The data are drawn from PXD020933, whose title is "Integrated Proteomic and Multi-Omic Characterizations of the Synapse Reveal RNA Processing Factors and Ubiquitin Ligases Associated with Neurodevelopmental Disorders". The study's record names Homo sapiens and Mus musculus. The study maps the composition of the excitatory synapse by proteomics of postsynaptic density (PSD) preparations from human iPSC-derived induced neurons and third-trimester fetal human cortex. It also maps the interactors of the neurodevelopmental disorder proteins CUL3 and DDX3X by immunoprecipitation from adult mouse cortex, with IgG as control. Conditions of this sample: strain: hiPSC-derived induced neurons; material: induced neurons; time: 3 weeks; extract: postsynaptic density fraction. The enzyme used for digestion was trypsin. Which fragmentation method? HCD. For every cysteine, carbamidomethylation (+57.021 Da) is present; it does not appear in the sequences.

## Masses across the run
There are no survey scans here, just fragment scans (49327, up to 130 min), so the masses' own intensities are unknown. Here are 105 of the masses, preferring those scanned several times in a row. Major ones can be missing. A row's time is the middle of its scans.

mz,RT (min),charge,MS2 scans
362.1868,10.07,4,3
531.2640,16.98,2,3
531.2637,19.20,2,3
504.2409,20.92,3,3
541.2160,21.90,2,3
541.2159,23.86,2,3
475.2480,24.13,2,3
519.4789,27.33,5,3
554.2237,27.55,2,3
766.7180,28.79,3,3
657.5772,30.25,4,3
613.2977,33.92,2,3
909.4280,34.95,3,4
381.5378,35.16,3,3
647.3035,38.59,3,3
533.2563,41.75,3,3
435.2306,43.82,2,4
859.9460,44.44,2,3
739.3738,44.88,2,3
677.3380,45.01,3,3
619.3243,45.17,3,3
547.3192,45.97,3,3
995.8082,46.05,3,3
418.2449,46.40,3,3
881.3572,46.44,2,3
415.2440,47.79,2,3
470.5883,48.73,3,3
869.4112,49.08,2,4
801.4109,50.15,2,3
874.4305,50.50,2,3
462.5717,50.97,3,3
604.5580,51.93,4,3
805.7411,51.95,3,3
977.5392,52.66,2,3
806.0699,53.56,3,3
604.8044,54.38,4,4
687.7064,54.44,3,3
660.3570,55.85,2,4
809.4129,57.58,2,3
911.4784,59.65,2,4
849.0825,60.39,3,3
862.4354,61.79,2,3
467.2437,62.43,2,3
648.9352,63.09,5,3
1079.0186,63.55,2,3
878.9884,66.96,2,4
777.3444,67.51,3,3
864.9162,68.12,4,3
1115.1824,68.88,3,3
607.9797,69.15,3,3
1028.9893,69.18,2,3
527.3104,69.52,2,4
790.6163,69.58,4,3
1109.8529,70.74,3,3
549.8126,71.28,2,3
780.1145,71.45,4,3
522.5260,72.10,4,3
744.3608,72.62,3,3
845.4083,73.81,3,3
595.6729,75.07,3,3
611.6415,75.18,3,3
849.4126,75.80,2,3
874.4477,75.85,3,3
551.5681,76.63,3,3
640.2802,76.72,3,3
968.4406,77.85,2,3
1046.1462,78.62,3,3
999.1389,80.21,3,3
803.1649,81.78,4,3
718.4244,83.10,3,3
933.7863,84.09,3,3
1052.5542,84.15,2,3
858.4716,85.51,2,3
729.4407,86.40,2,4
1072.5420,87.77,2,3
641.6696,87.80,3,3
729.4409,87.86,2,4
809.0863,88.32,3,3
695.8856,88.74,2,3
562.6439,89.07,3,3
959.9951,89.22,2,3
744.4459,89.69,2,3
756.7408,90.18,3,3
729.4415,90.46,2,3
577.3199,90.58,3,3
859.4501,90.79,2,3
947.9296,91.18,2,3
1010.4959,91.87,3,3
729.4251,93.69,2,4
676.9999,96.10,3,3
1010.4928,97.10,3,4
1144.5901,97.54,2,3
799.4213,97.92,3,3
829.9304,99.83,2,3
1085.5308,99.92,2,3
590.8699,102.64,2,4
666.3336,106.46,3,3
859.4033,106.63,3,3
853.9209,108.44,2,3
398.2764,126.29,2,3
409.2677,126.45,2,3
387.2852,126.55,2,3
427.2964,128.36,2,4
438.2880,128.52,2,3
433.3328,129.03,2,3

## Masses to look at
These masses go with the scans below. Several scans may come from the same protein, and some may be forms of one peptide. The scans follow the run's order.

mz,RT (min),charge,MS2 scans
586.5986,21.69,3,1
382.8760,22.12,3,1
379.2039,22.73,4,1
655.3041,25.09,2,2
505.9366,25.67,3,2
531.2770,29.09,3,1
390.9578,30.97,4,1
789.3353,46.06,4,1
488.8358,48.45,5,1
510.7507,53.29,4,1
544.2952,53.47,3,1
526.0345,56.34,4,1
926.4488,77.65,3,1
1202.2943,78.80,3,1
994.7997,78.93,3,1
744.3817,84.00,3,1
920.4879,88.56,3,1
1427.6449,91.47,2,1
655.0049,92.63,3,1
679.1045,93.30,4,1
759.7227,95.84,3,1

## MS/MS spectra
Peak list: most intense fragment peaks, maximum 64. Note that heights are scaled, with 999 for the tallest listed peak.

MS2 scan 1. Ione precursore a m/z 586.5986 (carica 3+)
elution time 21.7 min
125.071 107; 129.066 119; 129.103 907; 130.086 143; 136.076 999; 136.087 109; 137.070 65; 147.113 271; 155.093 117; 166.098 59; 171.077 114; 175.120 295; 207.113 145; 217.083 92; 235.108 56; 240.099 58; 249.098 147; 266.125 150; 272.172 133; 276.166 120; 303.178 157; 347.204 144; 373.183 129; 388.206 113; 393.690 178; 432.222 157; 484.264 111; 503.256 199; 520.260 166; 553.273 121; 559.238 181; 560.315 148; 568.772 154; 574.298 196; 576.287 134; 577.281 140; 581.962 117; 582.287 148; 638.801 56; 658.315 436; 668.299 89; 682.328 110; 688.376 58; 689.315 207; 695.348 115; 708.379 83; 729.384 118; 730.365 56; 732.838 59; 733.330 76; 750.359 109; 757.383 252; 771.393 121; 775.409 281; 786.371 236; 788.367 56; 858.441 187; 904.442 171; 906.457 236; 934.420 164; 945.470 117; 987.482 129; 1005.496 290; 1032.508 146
Peaks accounted for: 175.120 = y(1) | 503.256 = y(5) | 574.298 = y(6) | 689.315 = y(7) | 786.371 = y(8) | 393.690 = y(8)(2+) | 553.273 = b(6) | 668.299 = b(7)
Best match: HGSLSADDSTPDASPGSR isolated at M+1, 0.75

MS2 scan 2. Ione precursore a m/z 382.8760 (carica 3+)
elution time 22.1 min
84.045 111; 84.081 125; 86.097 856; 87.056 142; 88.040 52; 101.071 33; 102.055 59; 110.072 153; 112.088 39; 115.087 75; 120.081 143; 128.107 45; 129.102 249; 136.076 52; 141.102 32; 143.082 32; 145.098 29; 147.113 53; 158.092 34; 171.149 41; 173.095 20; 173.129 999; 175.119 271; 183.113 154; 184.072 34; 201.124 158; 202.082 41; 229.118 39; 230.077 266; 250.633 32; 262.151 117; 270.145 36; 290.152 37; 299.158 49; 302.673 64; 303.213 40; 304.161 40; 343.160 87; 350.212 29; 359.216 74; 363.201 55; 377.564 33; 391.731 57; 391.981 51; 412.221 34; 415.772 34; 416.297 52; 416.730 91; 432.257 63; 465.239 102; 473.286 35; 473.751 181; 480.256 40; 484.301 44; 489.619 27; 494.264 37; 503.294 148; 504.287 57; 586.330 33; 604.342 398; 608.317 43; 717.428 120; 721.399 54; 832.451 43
Peaks accounted for: 175.119 = y(1) | 304.161 = y(2) | 432.257 = y(3) | 503.294 = y(4) | 604.342 = y(5) | 302.673 = y(5)(2+) | 717.428 = y(6) | 359.216 = y(6)(2+) | 832.451 = y(7) | 416.730 = y(7)(2+) | 473.751 = y(8)(2+) | 201.124 = b(2) | 158.092 = y(1)-NH3 | 586.330 = y(5)-H2O | 350.212 = y(6)-H2O(2+) | 465.239 = y(8)-NH3(2+) | 183.113 = b(2)-H2O | 173.129 = a(2) | 202.082 = internal ND-CO | 229.118 = internal DI | 230.077 = internal ND | 343.160 = internal LND | 84.045 = E-H2O immonium | 84.081 = K-NH3 immonium | 86.097 = L/I immonium | 87.056 = N immonium | 88.040 = D immonium | 102.055 = E immonium | 112.088 = R-NH3 immonium
Best match: SLNDITAKER, 0.99
From: ATP synthase peripheral stalk subunit OSCP, mitochondrial (ATP5PO, P48047)

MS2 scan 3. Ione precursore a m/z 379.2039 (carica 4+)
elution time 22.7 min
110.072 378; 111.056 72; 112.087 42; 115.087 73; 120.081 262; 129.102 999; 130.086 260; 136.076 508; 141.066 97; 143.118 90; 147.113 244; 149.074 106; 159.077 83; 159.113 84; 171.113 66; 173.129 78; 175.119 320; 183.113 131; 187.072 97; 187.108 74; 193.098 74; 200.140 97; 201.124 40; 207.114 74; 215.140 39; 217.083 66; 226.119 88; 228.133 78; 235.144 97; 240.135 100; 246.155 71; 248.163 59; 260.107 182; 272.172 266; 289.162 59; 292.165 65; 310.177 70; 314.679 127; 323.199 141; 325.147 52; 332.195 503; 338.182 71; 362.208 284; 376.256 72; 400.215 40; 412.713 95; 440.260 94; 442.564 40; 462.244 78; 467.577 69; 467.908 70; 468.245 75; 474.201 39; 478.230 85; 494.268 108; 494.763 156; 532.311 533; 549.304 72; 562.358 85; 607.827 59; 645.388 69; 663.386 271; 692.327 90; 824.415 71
Peaks accounted for: 147.113 = y(1) | 248.163 = y(2) | 376.256 = y(3) | 159.113 = y(4)(3+) | 562.358 = y(5) | 824.415 = y(7) | 412.713 = y(7)(2+) | 462.244 = y(8)(2+) | 607.827 = y(10)(2+) | 467.577 = y(12)(3+) | 171.113 = b(2) | 129.102 = y(1)-H2O | 130.086 = y(1)-NH3 | 143.118 = a(2) | 478.230 = internal GEKY | 136.076 = Y immonium | 467.908 = y(12)(3+) isotope | 468.245 = y(12)(3+) 2nd isotope
Best match: IGEKYVDM(ox)SVKTK, 0.99
From: ATP synthase peripheral stalk subunit OSCP, mitochondrial (ATP5PO, P48047)

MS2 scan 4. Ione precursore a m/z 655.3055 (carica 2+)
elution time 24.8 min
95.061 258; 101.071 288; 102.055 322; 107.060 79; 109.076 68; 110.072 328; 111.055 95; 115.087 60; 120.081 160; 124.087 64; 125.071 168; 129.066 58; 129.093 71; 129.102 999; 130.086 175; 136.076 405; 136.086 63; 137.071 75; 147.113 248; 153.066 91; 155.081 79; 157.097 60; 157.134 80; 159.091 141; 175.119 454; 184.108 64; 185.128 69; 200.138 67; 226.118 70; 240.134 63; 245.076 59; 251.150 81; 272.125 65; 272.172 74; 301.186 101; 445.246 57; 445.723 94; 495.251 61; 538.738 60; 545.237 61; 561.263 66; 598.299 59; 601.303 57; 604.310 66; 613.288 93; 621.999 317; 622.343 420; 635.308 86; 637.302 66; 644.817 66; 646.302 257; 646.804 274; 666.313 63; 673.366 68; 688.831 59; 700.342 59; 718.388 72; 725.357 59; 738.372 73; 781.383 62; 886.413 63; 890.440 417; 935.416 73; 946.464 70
Peaks accounted for: no ion series assigned
Best match: none found

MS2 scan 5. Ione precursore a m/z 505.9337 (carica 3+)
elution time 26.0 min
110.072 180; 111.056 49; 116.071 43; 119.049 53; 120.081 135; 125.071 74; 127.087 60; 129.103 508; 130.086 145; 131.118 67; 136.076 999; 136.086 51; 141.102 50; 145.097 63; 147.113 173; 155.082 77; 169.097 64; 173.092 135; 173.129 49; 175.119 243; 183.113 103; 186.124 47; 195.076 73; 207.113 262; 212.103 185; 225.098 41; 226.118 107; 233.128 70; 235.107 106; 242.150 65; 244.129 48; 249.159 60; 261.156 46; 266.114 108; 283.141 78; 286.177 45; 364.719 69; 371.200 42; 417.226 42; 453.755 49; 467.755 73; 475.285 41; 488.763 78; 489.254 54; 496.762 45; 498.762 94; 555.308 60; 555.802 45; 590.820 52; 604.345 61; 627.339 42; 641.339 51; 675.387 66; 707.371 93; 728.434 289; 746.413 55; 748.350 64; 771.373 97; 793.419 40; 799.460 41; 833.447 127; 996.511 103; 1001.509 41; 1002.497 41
Peaks accounted for: 147.113 = y(1) | 261.156 = y(2) | 604.345 = y(5) | 675.387 = y(6) | 746.413 = y(7) | 833.447 = y(8) | 417.226 = y(8)(2+) | 996.511 = y(9) | 498.762 = y(9)(2+) | 555.308 = y(10)(2+) | 590.820 = y(11)(2+) | 641.339 = y(12)(2+) | 235.107 = b(2) | 129.103 = y(1)-H2O | 130.086 = y(1)-NH3 | 244.129 = y(2)-NH3 | 207.113 = a(2) | 286.177 = internal TAL | 136.076 = Y immonium
Best match: YATALYSAASKQNK, 0.99
From: ATP synthase peripheral stalk subunit OSCP, mitochondrial (ATP5PO, P48047)

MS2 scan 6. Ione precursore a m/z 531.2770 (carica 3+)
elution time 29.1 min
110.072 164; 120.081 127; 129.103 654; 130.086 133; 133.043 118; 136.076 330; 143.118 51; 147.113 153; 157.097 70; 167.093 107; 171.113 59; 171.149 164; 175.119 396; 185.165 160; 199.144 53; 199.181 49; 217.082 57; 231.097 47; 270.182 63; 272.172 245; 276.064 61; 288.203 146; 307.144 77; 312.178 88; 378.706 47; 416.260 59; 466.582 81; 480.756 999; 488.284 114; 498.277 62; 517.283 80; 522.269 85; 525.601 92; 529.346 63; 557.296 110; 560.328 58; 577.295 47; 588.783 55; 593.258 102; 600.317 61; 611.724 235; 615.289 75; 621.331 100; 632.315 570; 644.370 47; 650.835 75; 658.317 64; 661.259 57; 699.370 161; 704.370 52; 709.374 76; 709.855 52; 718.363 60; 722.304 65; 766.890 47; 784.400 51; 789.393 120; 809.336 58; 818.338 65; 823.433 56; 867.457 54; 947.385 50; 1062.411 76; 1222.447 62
Peaks accounted for: 175.119 = y(1) | 416.260 = y(3) | 529.346 = y(4) | 644.370 = y(5) | 480.756 = y(7)(2+) | 718.363 = y(11)(2+) | 517.283 = b(4) | 632.315 = b(5) | 588.783 = b(9)(2+) | 120.081 = b(2)-NH3(2+) | 615.289 = b(5)-NH3 | 525.601 = parent-NH3(3+) | 133.043 = C(cam) immonium
Best match: RVFNDCRDIIQR, 0.99
From: Guanine nucleotide-binding protein G(s) subunit alpha isoforms short (GNAS, P63092) (or a close relative)

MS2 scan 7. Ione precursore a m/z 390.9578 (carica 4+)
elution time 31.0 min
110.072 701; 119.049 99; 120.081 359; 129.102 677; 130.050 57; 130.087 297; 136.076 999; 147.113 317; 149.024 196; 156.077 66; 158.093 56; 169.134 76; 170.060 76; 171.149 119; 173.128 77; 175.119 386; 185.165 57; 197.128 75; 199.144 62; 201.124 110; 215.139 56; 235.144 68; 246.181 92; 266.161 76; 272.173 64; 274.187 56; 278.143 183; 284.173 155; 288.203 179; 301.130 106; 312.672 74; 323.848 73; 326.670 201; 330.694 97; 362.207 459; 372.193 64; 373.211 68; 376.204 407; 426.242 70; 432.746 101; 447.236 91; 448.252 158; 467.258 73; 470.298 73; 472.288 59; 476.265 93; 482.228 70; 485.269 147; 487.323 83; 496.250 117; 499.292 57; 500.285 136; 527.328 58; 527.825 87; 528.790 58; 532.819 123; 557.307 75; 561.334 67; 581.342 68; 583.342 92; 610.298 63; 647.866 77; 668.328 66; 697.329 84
Peaks accounted for: 147.113 = y(1) | 284.173 = y(2) | 447.236 = y(3) | 610.298 = y(4) | 697.329 = y(5) | 278.143 = b(5)(2+) | 326.670 = b(6)(2+) | 376.204 = b(7)(2+) | 432.746 = b(8)(2+) | 476.265 = b(9)(2+) | 129.102 = y(1)-H2O | 130.087 = y(1)-NH3 | 266.161 = y(2)-H2O | 467.258 = b(9)-H2O(2+) | 169.134 = internal PV-CO | 173.128 = internal LS-CO | 197.128 = internal PV | 201.124 = internal LS | 301.130 = internal YH | 110.072 = H immonium | 120.081 = F immonium | 136.076 = Y immonium
Best match: HGGRFPVLSYYHK, 0.99
From: Myotubularin-related protein 9 (MTMR9, Q96QG7)

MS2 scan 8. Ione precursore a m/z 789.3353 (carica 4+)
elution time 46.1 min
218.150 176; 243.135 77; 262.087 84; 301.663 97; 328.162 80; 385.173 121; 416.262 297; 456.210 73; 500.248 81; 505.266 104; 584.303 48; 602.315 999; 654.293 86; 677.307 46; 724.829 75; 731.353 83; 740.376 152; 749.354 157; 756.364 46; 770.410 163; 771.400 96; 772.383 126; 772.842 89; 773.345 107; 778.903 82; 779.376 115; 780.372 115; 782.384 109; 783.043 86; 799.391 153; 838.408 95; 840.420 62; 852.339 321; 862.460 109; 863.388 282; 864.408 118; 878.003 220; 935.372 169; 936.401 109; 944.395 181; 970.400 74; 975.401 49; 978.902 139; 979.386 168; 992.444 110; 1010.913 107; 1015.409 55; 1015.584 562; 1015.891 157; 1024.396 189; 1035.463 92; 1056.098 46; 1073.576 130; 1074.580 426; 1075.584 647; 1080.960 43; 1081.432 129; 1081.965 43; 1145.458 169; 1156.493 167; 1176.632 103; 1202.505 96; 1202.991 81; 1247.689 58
Peaks accounted for: 218.150 = y(2) | 505.266 = y(5) | 602.315 = y(6) | 301.663 = y(6)(2+) | 749.354 = y(7) | 863.388 = y(8) | 992.444 = y(9) | 1156.493 = b(10) | 852.339 = b(14)(2+) | 944.395 = b(16)(2+) | 1024.396 = b(17)(2+) | 1080.960 = b(18)(2+) | 1145.458 = b(19)(2+) | 1202.505 = b(20)(2+) | 584.303 = y(6)-H2O | 731.353 = y(7)-H2O | 799.391 = y(8)-CH4SO | 975.401 = y(9)-NH3 | 935.372 = b(16)-H2O(2+) | 1015.409 = b(17)-H2O(2+) | 385.173 = internal PSAE | 456.210 = internal PSAEA
Best match: SLECVSHEVDSHYCPSCLENM(ox)PSAEAK isolated at M+2, 0.90
From: Dynactin subunit 4 (DCTN4, Q9UJW0)

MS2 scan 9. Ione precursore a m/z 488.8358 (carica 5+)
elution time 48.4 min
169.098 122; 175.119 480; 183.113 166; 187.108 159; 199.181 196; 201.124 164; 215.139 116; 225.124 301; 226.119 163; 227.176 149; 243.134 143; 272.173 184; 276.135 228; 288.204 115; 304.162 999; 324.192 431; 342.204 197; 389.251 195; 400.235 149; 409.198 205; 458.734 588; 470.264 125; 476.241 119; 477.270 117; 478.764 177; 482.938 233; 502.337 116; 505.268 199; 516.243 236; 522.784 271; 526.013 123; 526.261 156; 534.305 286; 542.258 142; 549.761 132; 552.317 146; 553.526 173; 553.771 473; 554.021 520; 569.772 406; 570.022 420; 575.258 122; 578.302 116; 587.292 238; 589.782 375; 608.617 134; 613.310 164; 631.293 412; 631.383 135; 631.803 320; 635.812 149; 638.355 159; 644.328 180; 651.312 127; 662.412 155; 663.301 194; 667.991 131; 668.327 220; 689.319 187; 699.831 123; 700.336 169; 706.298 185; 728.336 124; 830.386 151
Peaks accounted for: 175.119 = y(1) | 304.162 = y(2) | 409.198 = y(7)(2+) | 458.734 = y(8)(2+) | 516.243 = y(9)(2+) | 589.782 = y(10)(2+) | 663.301 = y(11)(2+) | 575.258 = y(14)(3+) | 689.319 = y(17)(3+) | 276.135 = b(2) | 631.803 = b(10)(2+)
Best match: FQVDKVNFHM(ox)FDVGGQRDER, 0.99
From: Guanine nucleotide-binding protein G(s) subunit alpha isoforms short (GNAS, P63092) (or a close relative)

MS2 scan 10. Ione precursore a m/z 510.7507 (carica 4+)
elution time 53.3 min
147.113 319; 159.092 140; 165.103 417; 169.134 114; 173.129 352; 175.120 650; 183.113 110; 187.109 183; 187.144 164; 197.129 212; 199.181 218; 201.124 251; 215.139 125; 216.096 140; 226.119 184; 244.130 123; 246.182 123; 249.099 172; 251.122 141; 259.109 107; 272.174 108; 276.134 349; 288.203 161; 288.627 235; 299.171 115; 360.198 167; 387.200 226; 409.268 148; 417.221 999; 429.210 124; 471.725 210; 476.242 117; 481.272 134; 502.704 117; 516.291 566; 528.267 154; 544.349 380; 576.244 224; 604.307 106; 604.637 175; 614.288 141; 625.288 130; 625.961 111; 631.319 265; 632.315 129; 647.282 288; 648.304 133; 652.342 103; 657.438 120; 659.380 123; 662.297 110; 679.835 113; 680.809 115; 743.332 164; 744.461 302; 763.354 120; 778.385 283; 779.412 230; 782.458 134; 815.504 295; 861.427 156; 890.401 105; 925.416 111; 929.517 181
Peaks accounted for: 175.120 = y(1) | 360.198 = y(3) | 417.221 = y(4) | 516.291 = y(5) | 631.319 = y(6) | 778.385 = y(7) | 925.416 = y(8) | 662.297 = y(11)(2+) | 276.134 = b(2) | 614.288 = y(6)-NH3 | 861.427 = y(8)-CH4SO | 259.109 = b(2)-NH3
Best match: FQVDKVNFHM(ox)FDVGGQR, 0.99
From: Guanine nucleotide-binding protein G(s) subunit alpha isoforms short (GNAS, P63092) (or a close relative)

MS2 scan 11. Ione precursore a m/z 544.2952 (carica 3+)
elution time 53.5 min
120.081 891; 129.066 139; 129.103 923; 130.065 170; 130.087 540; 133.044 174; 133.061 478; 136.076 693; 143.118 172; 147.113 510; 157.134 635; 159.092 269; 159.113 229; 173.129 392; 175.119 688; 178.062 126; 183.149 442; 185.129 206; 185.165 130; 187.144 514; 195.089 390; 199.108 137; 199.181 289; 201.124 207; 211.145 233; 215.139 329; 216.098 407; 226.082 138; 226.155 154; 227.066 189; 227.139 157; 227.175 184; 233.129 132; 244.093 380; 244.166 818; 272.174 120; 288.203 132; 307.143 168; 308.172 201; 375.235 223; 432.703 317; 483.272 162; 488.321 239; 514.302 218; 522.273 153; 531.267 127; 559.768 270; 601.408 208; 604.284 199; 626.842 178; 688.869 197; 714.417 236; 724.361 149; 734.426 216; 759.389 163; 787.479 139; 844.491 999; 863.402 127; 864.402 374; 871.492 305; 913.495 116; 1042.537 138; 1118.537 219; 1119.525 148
Peaks accounted for: no ion series assigned
Best match: none found

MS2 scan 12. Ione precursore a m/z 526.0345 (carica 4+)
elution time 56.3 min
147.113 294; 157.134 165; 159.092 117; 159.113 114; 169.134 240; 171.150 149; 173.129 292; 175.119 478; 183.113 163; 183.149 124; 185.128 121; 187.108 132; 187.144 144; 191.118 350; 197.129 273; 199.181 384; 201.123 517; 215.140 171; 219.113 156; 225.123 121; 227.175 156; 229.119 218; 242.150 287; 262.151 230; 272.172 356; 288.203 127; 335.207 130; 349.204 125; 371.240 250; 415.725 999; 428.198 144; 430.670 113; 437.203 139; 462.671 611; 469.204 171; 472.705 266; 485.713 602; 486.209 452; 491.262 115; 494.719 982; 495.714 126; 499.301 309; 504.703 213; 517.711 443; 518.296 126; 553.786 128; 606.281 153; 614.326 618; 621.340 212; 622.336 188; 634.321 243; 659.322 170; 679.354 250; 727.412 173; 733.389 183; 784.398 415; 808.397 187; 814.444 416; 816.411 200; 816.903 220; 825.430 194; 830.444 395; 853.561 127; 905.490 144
Peaks accounted for: 175.119 = y(1) | 371.240 = y(3) | 659.322 = y(11)(2+) | 816.411 = y(14)(2+) | 242.150 = b(2) | 349.204 = y(6)-NH3(2+) | 784.398 = y(14)-CH4SO(2+) | 225.123 = b(2)-NH3
Best match: LQLLSNLFHGM(ox)DKNTPVR isolated at M+2, 0.45
From: Eukaryotic translation initiation factor 3 subunit M (EIF3M, Q7L2H7), if the peptide is right

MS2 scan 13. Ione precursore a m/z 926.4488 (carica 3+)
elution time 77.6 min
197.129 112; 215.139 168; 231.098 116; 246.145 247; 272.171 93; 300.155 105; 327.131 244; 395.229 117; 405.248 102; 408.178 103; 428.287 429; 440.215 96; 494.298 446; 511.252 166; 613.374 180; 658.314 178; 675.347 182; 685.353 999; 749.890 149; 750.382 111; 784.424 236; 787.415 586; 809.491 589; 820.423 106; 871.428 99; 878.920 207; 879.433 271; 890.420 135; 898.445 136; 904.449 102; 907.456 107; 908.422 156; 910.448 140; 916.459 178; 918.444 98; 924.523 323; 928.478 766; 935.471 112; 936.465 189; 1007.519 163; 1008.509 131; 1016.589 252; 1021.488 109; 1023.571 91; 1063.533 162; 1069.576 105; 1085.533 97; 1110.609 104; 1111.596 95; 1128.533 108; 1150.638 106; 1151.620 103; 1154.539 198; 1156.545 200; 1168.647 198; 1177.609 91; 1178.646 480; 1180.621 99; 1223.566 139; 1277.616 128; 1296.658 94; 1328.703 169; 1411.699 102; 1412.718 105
Peaks accounted for: 428.287 = y(4) | 613.374 = y(6) | 809.491 = y(8) | 405.248 = y(8)(2+) | 924.523 = y(9) | 1023.571 = y(10) | 1110.609 = y(11) | 1296.658 = y(13) | 1411.699 = y(14) | 878.920 = y(17)(2+) | 935.471 = y(18)(2+) | 231.098 = b(2) | 908.422 = b(8) | 1021.488 = b(9) | 890.420 = b(8)-H2O
Best match: TEFTQGMILPTM(ox)N(deam)GESVDPVGQPALK, 0.85
From: Activator of 90 kDa heat shock protein ATPase homolog 1 (AHSA1, O95433)

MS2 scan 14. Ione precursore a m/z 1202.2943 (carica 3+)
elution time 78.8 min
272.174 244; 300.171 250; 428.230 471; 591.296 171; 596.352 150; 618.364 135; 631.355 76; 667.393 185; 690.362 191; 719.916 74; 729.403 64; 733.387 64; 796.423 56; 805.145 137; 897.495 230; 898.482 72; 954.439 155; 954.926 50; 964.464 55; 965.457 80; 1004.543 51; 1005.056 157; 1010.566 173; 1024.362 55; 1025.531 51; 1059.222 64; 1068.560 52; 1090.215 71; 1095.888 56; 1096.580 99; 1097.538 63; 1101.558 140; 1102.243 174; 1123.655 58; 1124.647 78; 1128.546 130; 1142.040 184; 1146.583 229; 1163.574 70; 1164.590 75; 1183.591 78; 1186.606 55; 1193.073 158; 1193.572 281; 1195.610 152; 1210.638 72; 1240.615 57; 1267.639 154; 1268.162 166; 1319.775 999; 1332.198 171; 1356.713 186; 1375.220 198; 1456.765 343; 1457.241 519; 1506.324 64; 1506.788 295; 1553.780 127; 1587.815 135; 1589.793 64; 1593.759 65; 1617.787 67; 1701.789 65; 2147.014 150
Peaks accounted for: no ion series assigned
Best match: unassigned

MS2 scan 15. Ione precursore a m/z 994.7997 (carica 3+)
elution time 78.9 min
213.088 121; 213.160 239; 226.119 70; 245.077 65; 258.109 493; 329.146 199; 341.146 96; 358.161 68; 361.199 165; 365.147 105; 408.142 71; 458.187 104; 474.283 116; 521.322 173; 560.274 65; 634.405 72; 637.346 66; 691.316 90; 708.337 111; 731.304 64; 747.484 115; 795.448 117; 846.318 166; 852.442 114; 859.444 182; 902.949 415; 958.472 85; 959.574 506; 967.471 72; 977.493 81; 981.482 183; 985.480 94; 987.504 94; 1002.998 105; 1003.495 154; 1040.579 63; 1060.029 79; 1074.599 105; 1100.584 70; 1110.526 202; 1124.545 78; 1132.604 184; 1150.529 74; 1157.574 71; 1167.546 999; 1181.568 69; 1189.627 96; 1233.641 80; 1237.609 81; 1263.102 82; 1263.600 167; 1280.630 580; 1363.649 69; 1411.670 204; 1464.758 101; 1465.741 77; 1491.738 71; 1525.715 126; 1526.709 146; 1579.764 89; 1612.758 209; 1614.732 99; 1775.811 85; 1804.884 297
Peaks accounted for: 521.322 = y(4) | 634.405 = y(5) | 747.484 = y(6) | 959.574 = y(8) | 1074.599 = y(9) | 1189.627 = y(10) | 1464.758 = y(12) | 1579.764 = y(13) | 1804.884 = y(15) | 902.949 = y(15)(2+) | 967.471 = y(16)(2+) | 1002.998 = y(17)(2+) | 1181.568 = y(20)(2+) | 1263.102 = y(21)(2+) | 258.109 = b(3) | 329.146 = b(4) | 458.187 = b(5) | 958.472 = y(16)-H2O(2+) | 341.146 = internal PQD | 358.161 = internal DEL | 408.142 = internal EYD | 731.304 = internal PQDFQD | 1003.495 = y(17)(2+) isotope | 1263.600 = y(21)(2+) isotope
Best match: DAAAEYDELAEPQDFQDDPDIIAFRK, 0.99
From: Dynactin subunit 4 (DCTN4, Q9UJW0)
Further peaks fit a co-eluting peptide: VLYSNMLGEENTYLWR (2+), giving 213.160 = b(2) | 361.199 = y(2) | 474.283 = y(3) | 637.346 = y(4) | 708.337 = b(6) | 852.442 = y(6) | 981.482 = y(7) | 1110.526 = y(8) | 1167.546 = y(9) | 1280.630 = y(10) | 1411.670 = y(11) | 1525.715 = y(12) | 1775.811 = y(14)

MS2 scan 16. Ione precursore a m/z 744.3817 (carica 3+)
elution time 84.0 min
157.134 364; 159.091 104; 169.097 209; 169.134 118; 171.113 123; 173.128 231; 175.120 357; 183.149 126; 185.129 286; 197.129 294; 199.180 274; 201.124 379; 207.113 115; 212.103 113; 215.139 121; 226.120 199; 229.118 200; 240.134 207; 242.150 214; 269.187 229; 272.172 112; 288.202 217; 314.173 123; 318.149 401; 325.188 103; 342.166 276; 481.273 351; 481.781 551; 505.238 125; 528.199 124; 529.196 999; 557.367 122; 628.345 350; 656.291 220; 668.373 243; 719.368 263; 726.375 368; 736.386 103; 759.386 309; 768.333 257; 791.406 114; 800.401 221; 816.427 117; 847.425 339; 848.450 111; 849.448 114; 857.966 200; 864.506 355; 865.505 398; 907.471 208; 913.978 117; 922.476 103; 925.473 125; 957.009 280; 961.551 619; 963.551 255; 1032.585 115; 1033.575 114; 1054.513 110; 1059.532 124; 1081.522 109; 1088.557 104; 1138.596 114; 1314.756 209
Peaks accounted for: 175.120 = y(1) | 288.202 = y(2) | 1059.532 = y(19)(2+) | 229.118 = b(2) | 726.375 = b(14)(2+) | 849.448 = b(16)(2+) | 201.124 = a(2)
Best match: LDYGQHVVAGTPGRVFDMIR, 0.25; else M(ox)GLALTALN(deam)KFEEAVTSYQK, 0.05; else M(ox)GLALTALNKFEEAVTSYQK isolated at M+1, 0.05

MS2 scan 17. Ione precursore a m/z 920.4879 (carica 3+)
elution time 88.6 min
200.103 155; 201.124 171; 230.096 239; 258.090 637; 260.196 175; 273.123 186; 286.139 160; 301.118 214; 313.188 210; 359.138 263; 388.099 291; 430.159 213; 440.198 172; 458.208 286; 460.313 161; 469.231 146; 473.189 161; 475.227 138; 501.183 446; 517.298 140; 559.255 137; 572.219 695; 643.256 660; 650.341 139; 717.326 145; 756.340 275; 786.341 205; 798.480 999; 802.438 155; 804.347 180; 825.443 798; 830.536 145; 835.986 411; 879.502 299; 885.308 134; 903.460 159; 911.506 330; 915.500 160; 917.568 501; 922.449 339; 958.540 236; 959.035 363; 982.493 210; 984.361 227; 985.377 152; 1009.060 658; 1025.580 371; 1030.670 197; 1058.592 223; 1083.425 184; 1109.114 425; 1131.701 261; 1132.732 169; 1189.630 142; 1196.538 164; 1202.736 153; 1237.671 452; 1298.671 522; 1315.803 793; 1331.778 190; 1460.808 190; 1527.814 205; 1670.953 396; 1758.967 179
Peaks accounted for: 260.196 = y(2) | 460.313 = y(4) | 830.536 = y(7) | 917.568 = y(8) | 1131.701 = y(10) | 1202.736 = y(11) | 1331.778 = y(12) | 1460.808 = y(13) | 1670.953 = y(15) | 835.986 = y(15)(2+) | 879.502 = y(16)(2+) | 958.540 = y(18)(2+) | 1009.060 = y(19)(2+) | 1058.592 = y(20)(2+) | 1109.114 = y(21)(2+) | 1237.671 = y(23)(2+) | 825.443 = y(23)(3+) | 286.139 = b(3) | 1298.671 = b(25)-NH3(2+) | 359.138 = internal PCT | 458.208 = internal VPCT | 469.231 = internal PLEE | 559.255 = internal PCTVT | 959.035 = y(18)(2+) isotope
Best match: GEVPCTVTSASPLEEATLSELKTVLK, 0.99
From: ATP synthase peripheral stalk subunit OSCP, mitochondrial (ATP5PO, P48047)

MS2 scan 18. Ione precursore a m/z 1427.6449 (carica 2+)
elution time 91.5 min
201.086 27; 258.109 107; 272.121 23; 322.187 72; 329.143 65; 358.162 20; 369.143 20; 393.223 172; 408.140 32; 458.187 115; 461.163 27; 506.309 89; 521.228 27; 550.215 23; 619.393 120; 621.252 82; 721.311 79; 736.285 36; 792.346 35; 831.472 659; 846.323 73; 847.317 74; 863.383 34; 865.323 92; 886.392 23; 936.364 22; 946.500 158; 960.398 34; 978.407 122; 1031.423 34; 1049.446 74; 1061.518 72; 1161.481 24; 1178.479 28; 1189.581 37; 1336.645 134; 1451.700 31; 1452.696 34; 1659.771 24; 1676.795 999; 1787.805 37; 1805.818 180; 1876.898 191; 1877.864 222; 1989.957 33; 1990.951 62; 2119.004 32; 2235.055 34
Compared with scan 15, this peptide measures about 128.10 Da lighter. The peaks in common include that scan's b(3), b(4) and b(5). Moved by the same mass: scan 15's y(4) to 393.223 (y(3) here), y(5) to 506.309 (y(4) here), y(6) to 619.393 (y(5) here), y(8) to 831.472 (y(7) here), y(9) to 946.500 (y(8) here).
Peaks accounted for: 322.187 = y(2) | 393.223 = y(3) | 506.309 = y(4) | 619.393 = y(5) | 831.472 = y(7) | 946.500 = y(8) | 1061.518 = y(9) | 1189.581 = y(10) | 1336.645 = y(11) | 1451.700 = y(12) | 1676.795 = y(14) | 1805.818 = y(15) | 1876.898 = y(16) | 1989.957 = y(17) | 2119.004 = y(18) | 258.109 = b(3) | 329.143 = b(4) | 458.187 = b(5) | 621.252 = b(6) | 736.285 = b(7) | 865.323 = b(8) | 978.407 = b(9) | 1049.446 = b(10) | 1178.479 = b(11) | 1659.771 = y(14)-NH3 | 1787.805 = y(15)-H2O | 847.317 = b(8)-H2O | 960.398 = b(9)-H2O | 1031.423 = b(10)-H2O | 201.086 = internal AE | 358.162 = internal DEL | 408.140 = internal EYD | 521.228 = internal YDEL | 1452.696 = y(12) isotope | 1990.951 = y(17) isotope
Best match: DAAAEYDELAEPQDFQDDPDIIAFR, 0.99
From: Dynactin subunit 4 (DCTN4, Q9UJW0)

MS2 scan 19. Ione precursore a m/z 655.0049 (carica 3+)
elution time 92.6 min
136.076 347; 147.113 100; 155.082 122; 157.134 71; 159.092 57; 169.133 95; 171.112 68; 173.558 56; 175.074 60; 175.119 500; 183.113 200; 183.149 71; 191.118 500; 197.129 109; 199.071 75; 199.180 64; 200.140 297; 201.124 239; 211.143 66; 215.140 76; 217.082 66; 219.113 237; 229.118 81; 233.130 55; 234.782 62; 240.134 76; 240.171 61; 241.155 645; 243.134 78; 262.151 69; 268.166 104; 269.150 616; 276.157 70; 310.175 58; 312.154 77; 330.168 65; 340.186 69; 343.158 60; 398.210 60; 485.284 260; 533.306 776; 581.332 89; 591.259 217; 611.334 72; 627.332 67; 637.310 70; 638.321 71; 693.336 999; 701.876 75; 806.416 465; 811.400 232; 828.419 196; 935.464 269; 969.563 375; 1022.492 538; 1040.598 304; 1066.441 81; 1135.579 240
Peaks accounted for: 175.119 = y(1) | 262.151 = y(2) | 533.306 = y(5) | 693.336 = y(6) | 806.416 = y(7) | 935.464 = y(8) | 1022.492 = y(9) | 1135.579 = y(10) | 701.876 = y(13)(2+) | 219.113 = b(2) | 828.419 = b(8) | 811.400 = b(8)-NH3 | 191.118 = a(2) | 155.082 = internal PG | 171.112 = internal GI | 183.113 = internal LS-H2O | 197.129 = internal TL-H2O | 199.071 = internal SE-H2O | 201.124 = internal LS | 215.140 = internal TL | 217.082 = internal SE | 229.118 = internal LD | 243.134 = internal EL | 268.166 = internal PGI | 312.154 = internal LSE-H2O | 330.168 = internal LSE
Best match: AFLDNPGILSELCGTLSR, 0.99
From: Armadillo repeat-containing protein 6 (ARMC6, Q6NXE6)

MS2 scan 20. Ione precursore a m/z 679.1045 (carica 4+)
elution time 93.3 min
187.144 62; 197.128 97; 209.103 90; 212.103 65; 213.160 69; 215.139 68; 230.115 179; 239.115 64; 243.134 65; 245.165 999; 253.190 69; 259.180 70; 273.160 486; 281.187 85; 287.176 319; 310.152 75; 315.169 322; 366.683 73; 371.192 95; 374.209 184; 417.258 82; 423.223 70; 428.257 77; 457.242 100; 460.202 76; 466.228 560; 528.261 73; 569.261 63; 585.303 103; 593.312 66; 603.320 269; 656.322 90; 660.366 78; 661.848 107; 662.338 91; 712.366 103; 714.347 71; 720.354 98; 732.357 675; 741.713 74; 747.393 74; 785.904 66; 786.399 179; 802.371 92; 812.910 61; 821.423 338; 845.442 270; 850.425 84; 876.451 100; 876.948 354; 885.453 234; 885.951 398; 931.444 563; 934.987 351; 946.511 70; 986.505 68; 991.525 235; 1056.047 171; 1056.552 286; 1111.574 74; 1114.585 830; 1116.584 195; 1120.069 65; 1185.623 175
Peaks accounted for: 417.258 = y(4) | 366.683 = y(7)(2+) | 423.223 = y(8)(2+) | 1114.585 = y(11) | 1185.623 = y(12) | 593.312 = y(12)(2+) | 661.848 = y(13)(2+) | 712.366 = y(14)(2+) | 785.904 = y(15)(2+) | 821.423 = y(16)(2+) | 885.453 = y(17)(2+) | 1120.069 = y(21)(2+) | 273.160 = b(2) | 374.209 = b(3) | 603.320 = b(5) | 732.357 = b(6) | 845.442 = b(7) | 934.987 = b(17)(2+) | 991.525 = b(18)(2+) | 1056.047 = b(19)(2+) | 812.910 = y(16)-NH3(2+) | 876.451 = y(17)-H2O(2+) | 876.948 = y(17)-NH3(2+) | 1111.574 = y(21)-NH3(2+) | 457.242 = b(4)-H2O | 585.303 = b(5)-H2O | 714.347 = b(6)-H2O | 245.165 = a(2) | 187.144 = internal TL-CO | 197.128 = internal TL-H2O | 209.103 = internal HA | 212.103 = internal TQ-H2O | 213.160 = internal LV | 215.139 = internal TL | 230.115 = internal TQ | 239.115 = internal TH | 243.134 = internal EL | 310.152 = internal THA | 371.192 = internal QEL | 460.202 = internal TTQE | 885.951 = y(17)(2+) isotope | 1056.552 = b(19)(2+) isotope
Best match: (+26)-VFTTQELVQAFTHAPATLEADRGGK, 0.70
From: Activator of 90 kDa heat shock protein ATPase homolog 1 (AHSA1, O95433), if the peptide is right

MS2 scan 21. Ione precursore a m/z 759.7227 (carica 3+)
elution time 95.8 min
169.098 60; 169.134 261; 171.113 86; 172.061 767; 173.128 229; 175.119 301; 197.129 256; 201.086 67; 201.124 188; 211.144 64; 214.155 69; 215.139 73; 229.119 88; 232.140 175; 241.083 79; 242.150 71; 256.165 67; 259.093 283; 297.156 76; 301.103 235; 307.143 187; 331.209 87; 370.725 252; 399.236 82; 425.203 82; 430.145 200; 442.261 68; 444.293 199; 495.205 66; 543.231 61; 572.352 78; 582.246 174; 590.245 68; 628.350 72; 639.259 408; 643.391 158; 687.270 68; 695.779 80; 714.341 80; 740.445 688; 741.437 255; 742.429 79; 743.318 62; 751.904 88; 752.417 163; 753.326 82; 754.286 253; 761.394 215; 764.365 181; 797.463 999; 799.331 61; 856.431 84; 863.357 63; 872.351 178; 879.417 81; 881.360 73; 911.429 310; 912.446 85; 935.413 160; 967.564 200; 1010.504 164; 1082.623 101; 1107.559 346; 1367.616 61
Peaks accounted for: 175.119 = y(1) | 232.140 = y(2) | 331.209 = y(3) | 444.293 = y(4) | 572.352 = y(5) | 643.391 = y(6) | 740.445 = y(7) | 370.725 = y(7)(2+) | 797.463 = y(8) | 399.236 = y(8)(2+) | 967.564 = y(10) | 171.113 = b(2) | 242.150 = b(3) | 935.413 = b(9) | 1367.616 = b(13) | 214.155 = a(3) | 297.156 = internal PAQ
Best match: LGAESQFSDFLDGLGPAQIVGR, 0.99
From: Regulating synaptic membrane exocytosis protein 3 (RIMS3, Q9UJD0)

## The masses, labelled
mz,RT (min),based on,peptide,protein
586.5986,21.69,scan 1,HGSLSADDSTPDASPGSR isolated at M+1 (uncertain),-
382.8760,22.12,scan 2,SLNDITAKER,ATP5PO
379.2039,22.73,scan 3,IGEKYVDM(ox)SVKTK,ATP5PO
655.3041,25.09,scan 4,unlabelled,-
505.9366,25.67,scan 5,YATALYSAASKQNK,ATP5PO
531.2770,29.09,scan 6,RVFNDCRDIIQR,GNAS (or a close relative)
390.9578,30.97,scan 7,HGGRFPVLSYYHK,MTMR9
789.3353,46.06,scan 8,SLECVSHEVDSHYCPSCLENM(ox)PSAEAK isolated at M+2,DCTN4
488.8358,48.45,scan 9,FQVDKVNFHM(ox)FDVGGQRDER,GNAS (or a close relative)
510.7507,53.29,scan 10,FQVDKVNFHM(ox)FDVGGQR,GNAS (or a close relative)
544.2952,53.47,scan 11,unlabelled,-
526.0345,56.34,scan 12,LQLLSNLFHGM(ox)DKNTPVR isolated at M+2 (only a guess),"EIF3M, if the peptide is right"
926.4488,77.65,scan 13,TEFTQGMILPTM(ox)N(deam)GESVDPVGQPALK,AHSA1
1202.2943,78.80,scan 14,unlabelled,-
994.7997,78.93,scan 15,DAAAEYDELAEPQDFQDDPDIIAFRK,DCTN4
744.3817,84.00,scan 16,LDYGQHVVAGTPGRVFDMIR (only a guess),-
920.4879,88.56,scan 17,GEVPCTVTSASPLEEATLSELKTVLK,ATP5PO
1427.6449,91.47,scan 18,DAAAEYDELAEPQDFQDDPDIIAFR,DCTN4
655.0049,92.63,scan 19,AFLDNPGILSELCGTLSR,ARMC6
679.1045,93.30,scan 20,(+26)-VFTTQELVQAFTHAPATLEADRGGK (uncertain),"AHSA1, if the peptide is right"
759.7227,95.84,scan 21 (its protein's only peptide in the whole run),LGAESQFSDFLDGLGPAQIVGR,RIMS3 (rests on one peptide)

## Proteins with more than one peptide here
- Scans 2, 3, 5 and 17: 4 peptides of ATP synthase peripheral stalk subunit OSCP, mitochondrial (ATP5PO, P48047). These scans cover residues 41-54, 91-100, 137-162 and 189-201 of its 213 residues.
- Scans 6, 9 and 10: 3 peptides of Guanine nucleotide-binding protein G(s) subunit alpha isoforms short (GNAS, P63092). These scans cover residues 212-231 and 374-385 of its 394 residues. Each could also come from a close relative.
- Scans 8, 15 and 18: 3 peptides of Dynactin subunit 4 (DCTN4, Q9UJW0). These scans cover residues 38-64 and 371-396 of its 460 residues.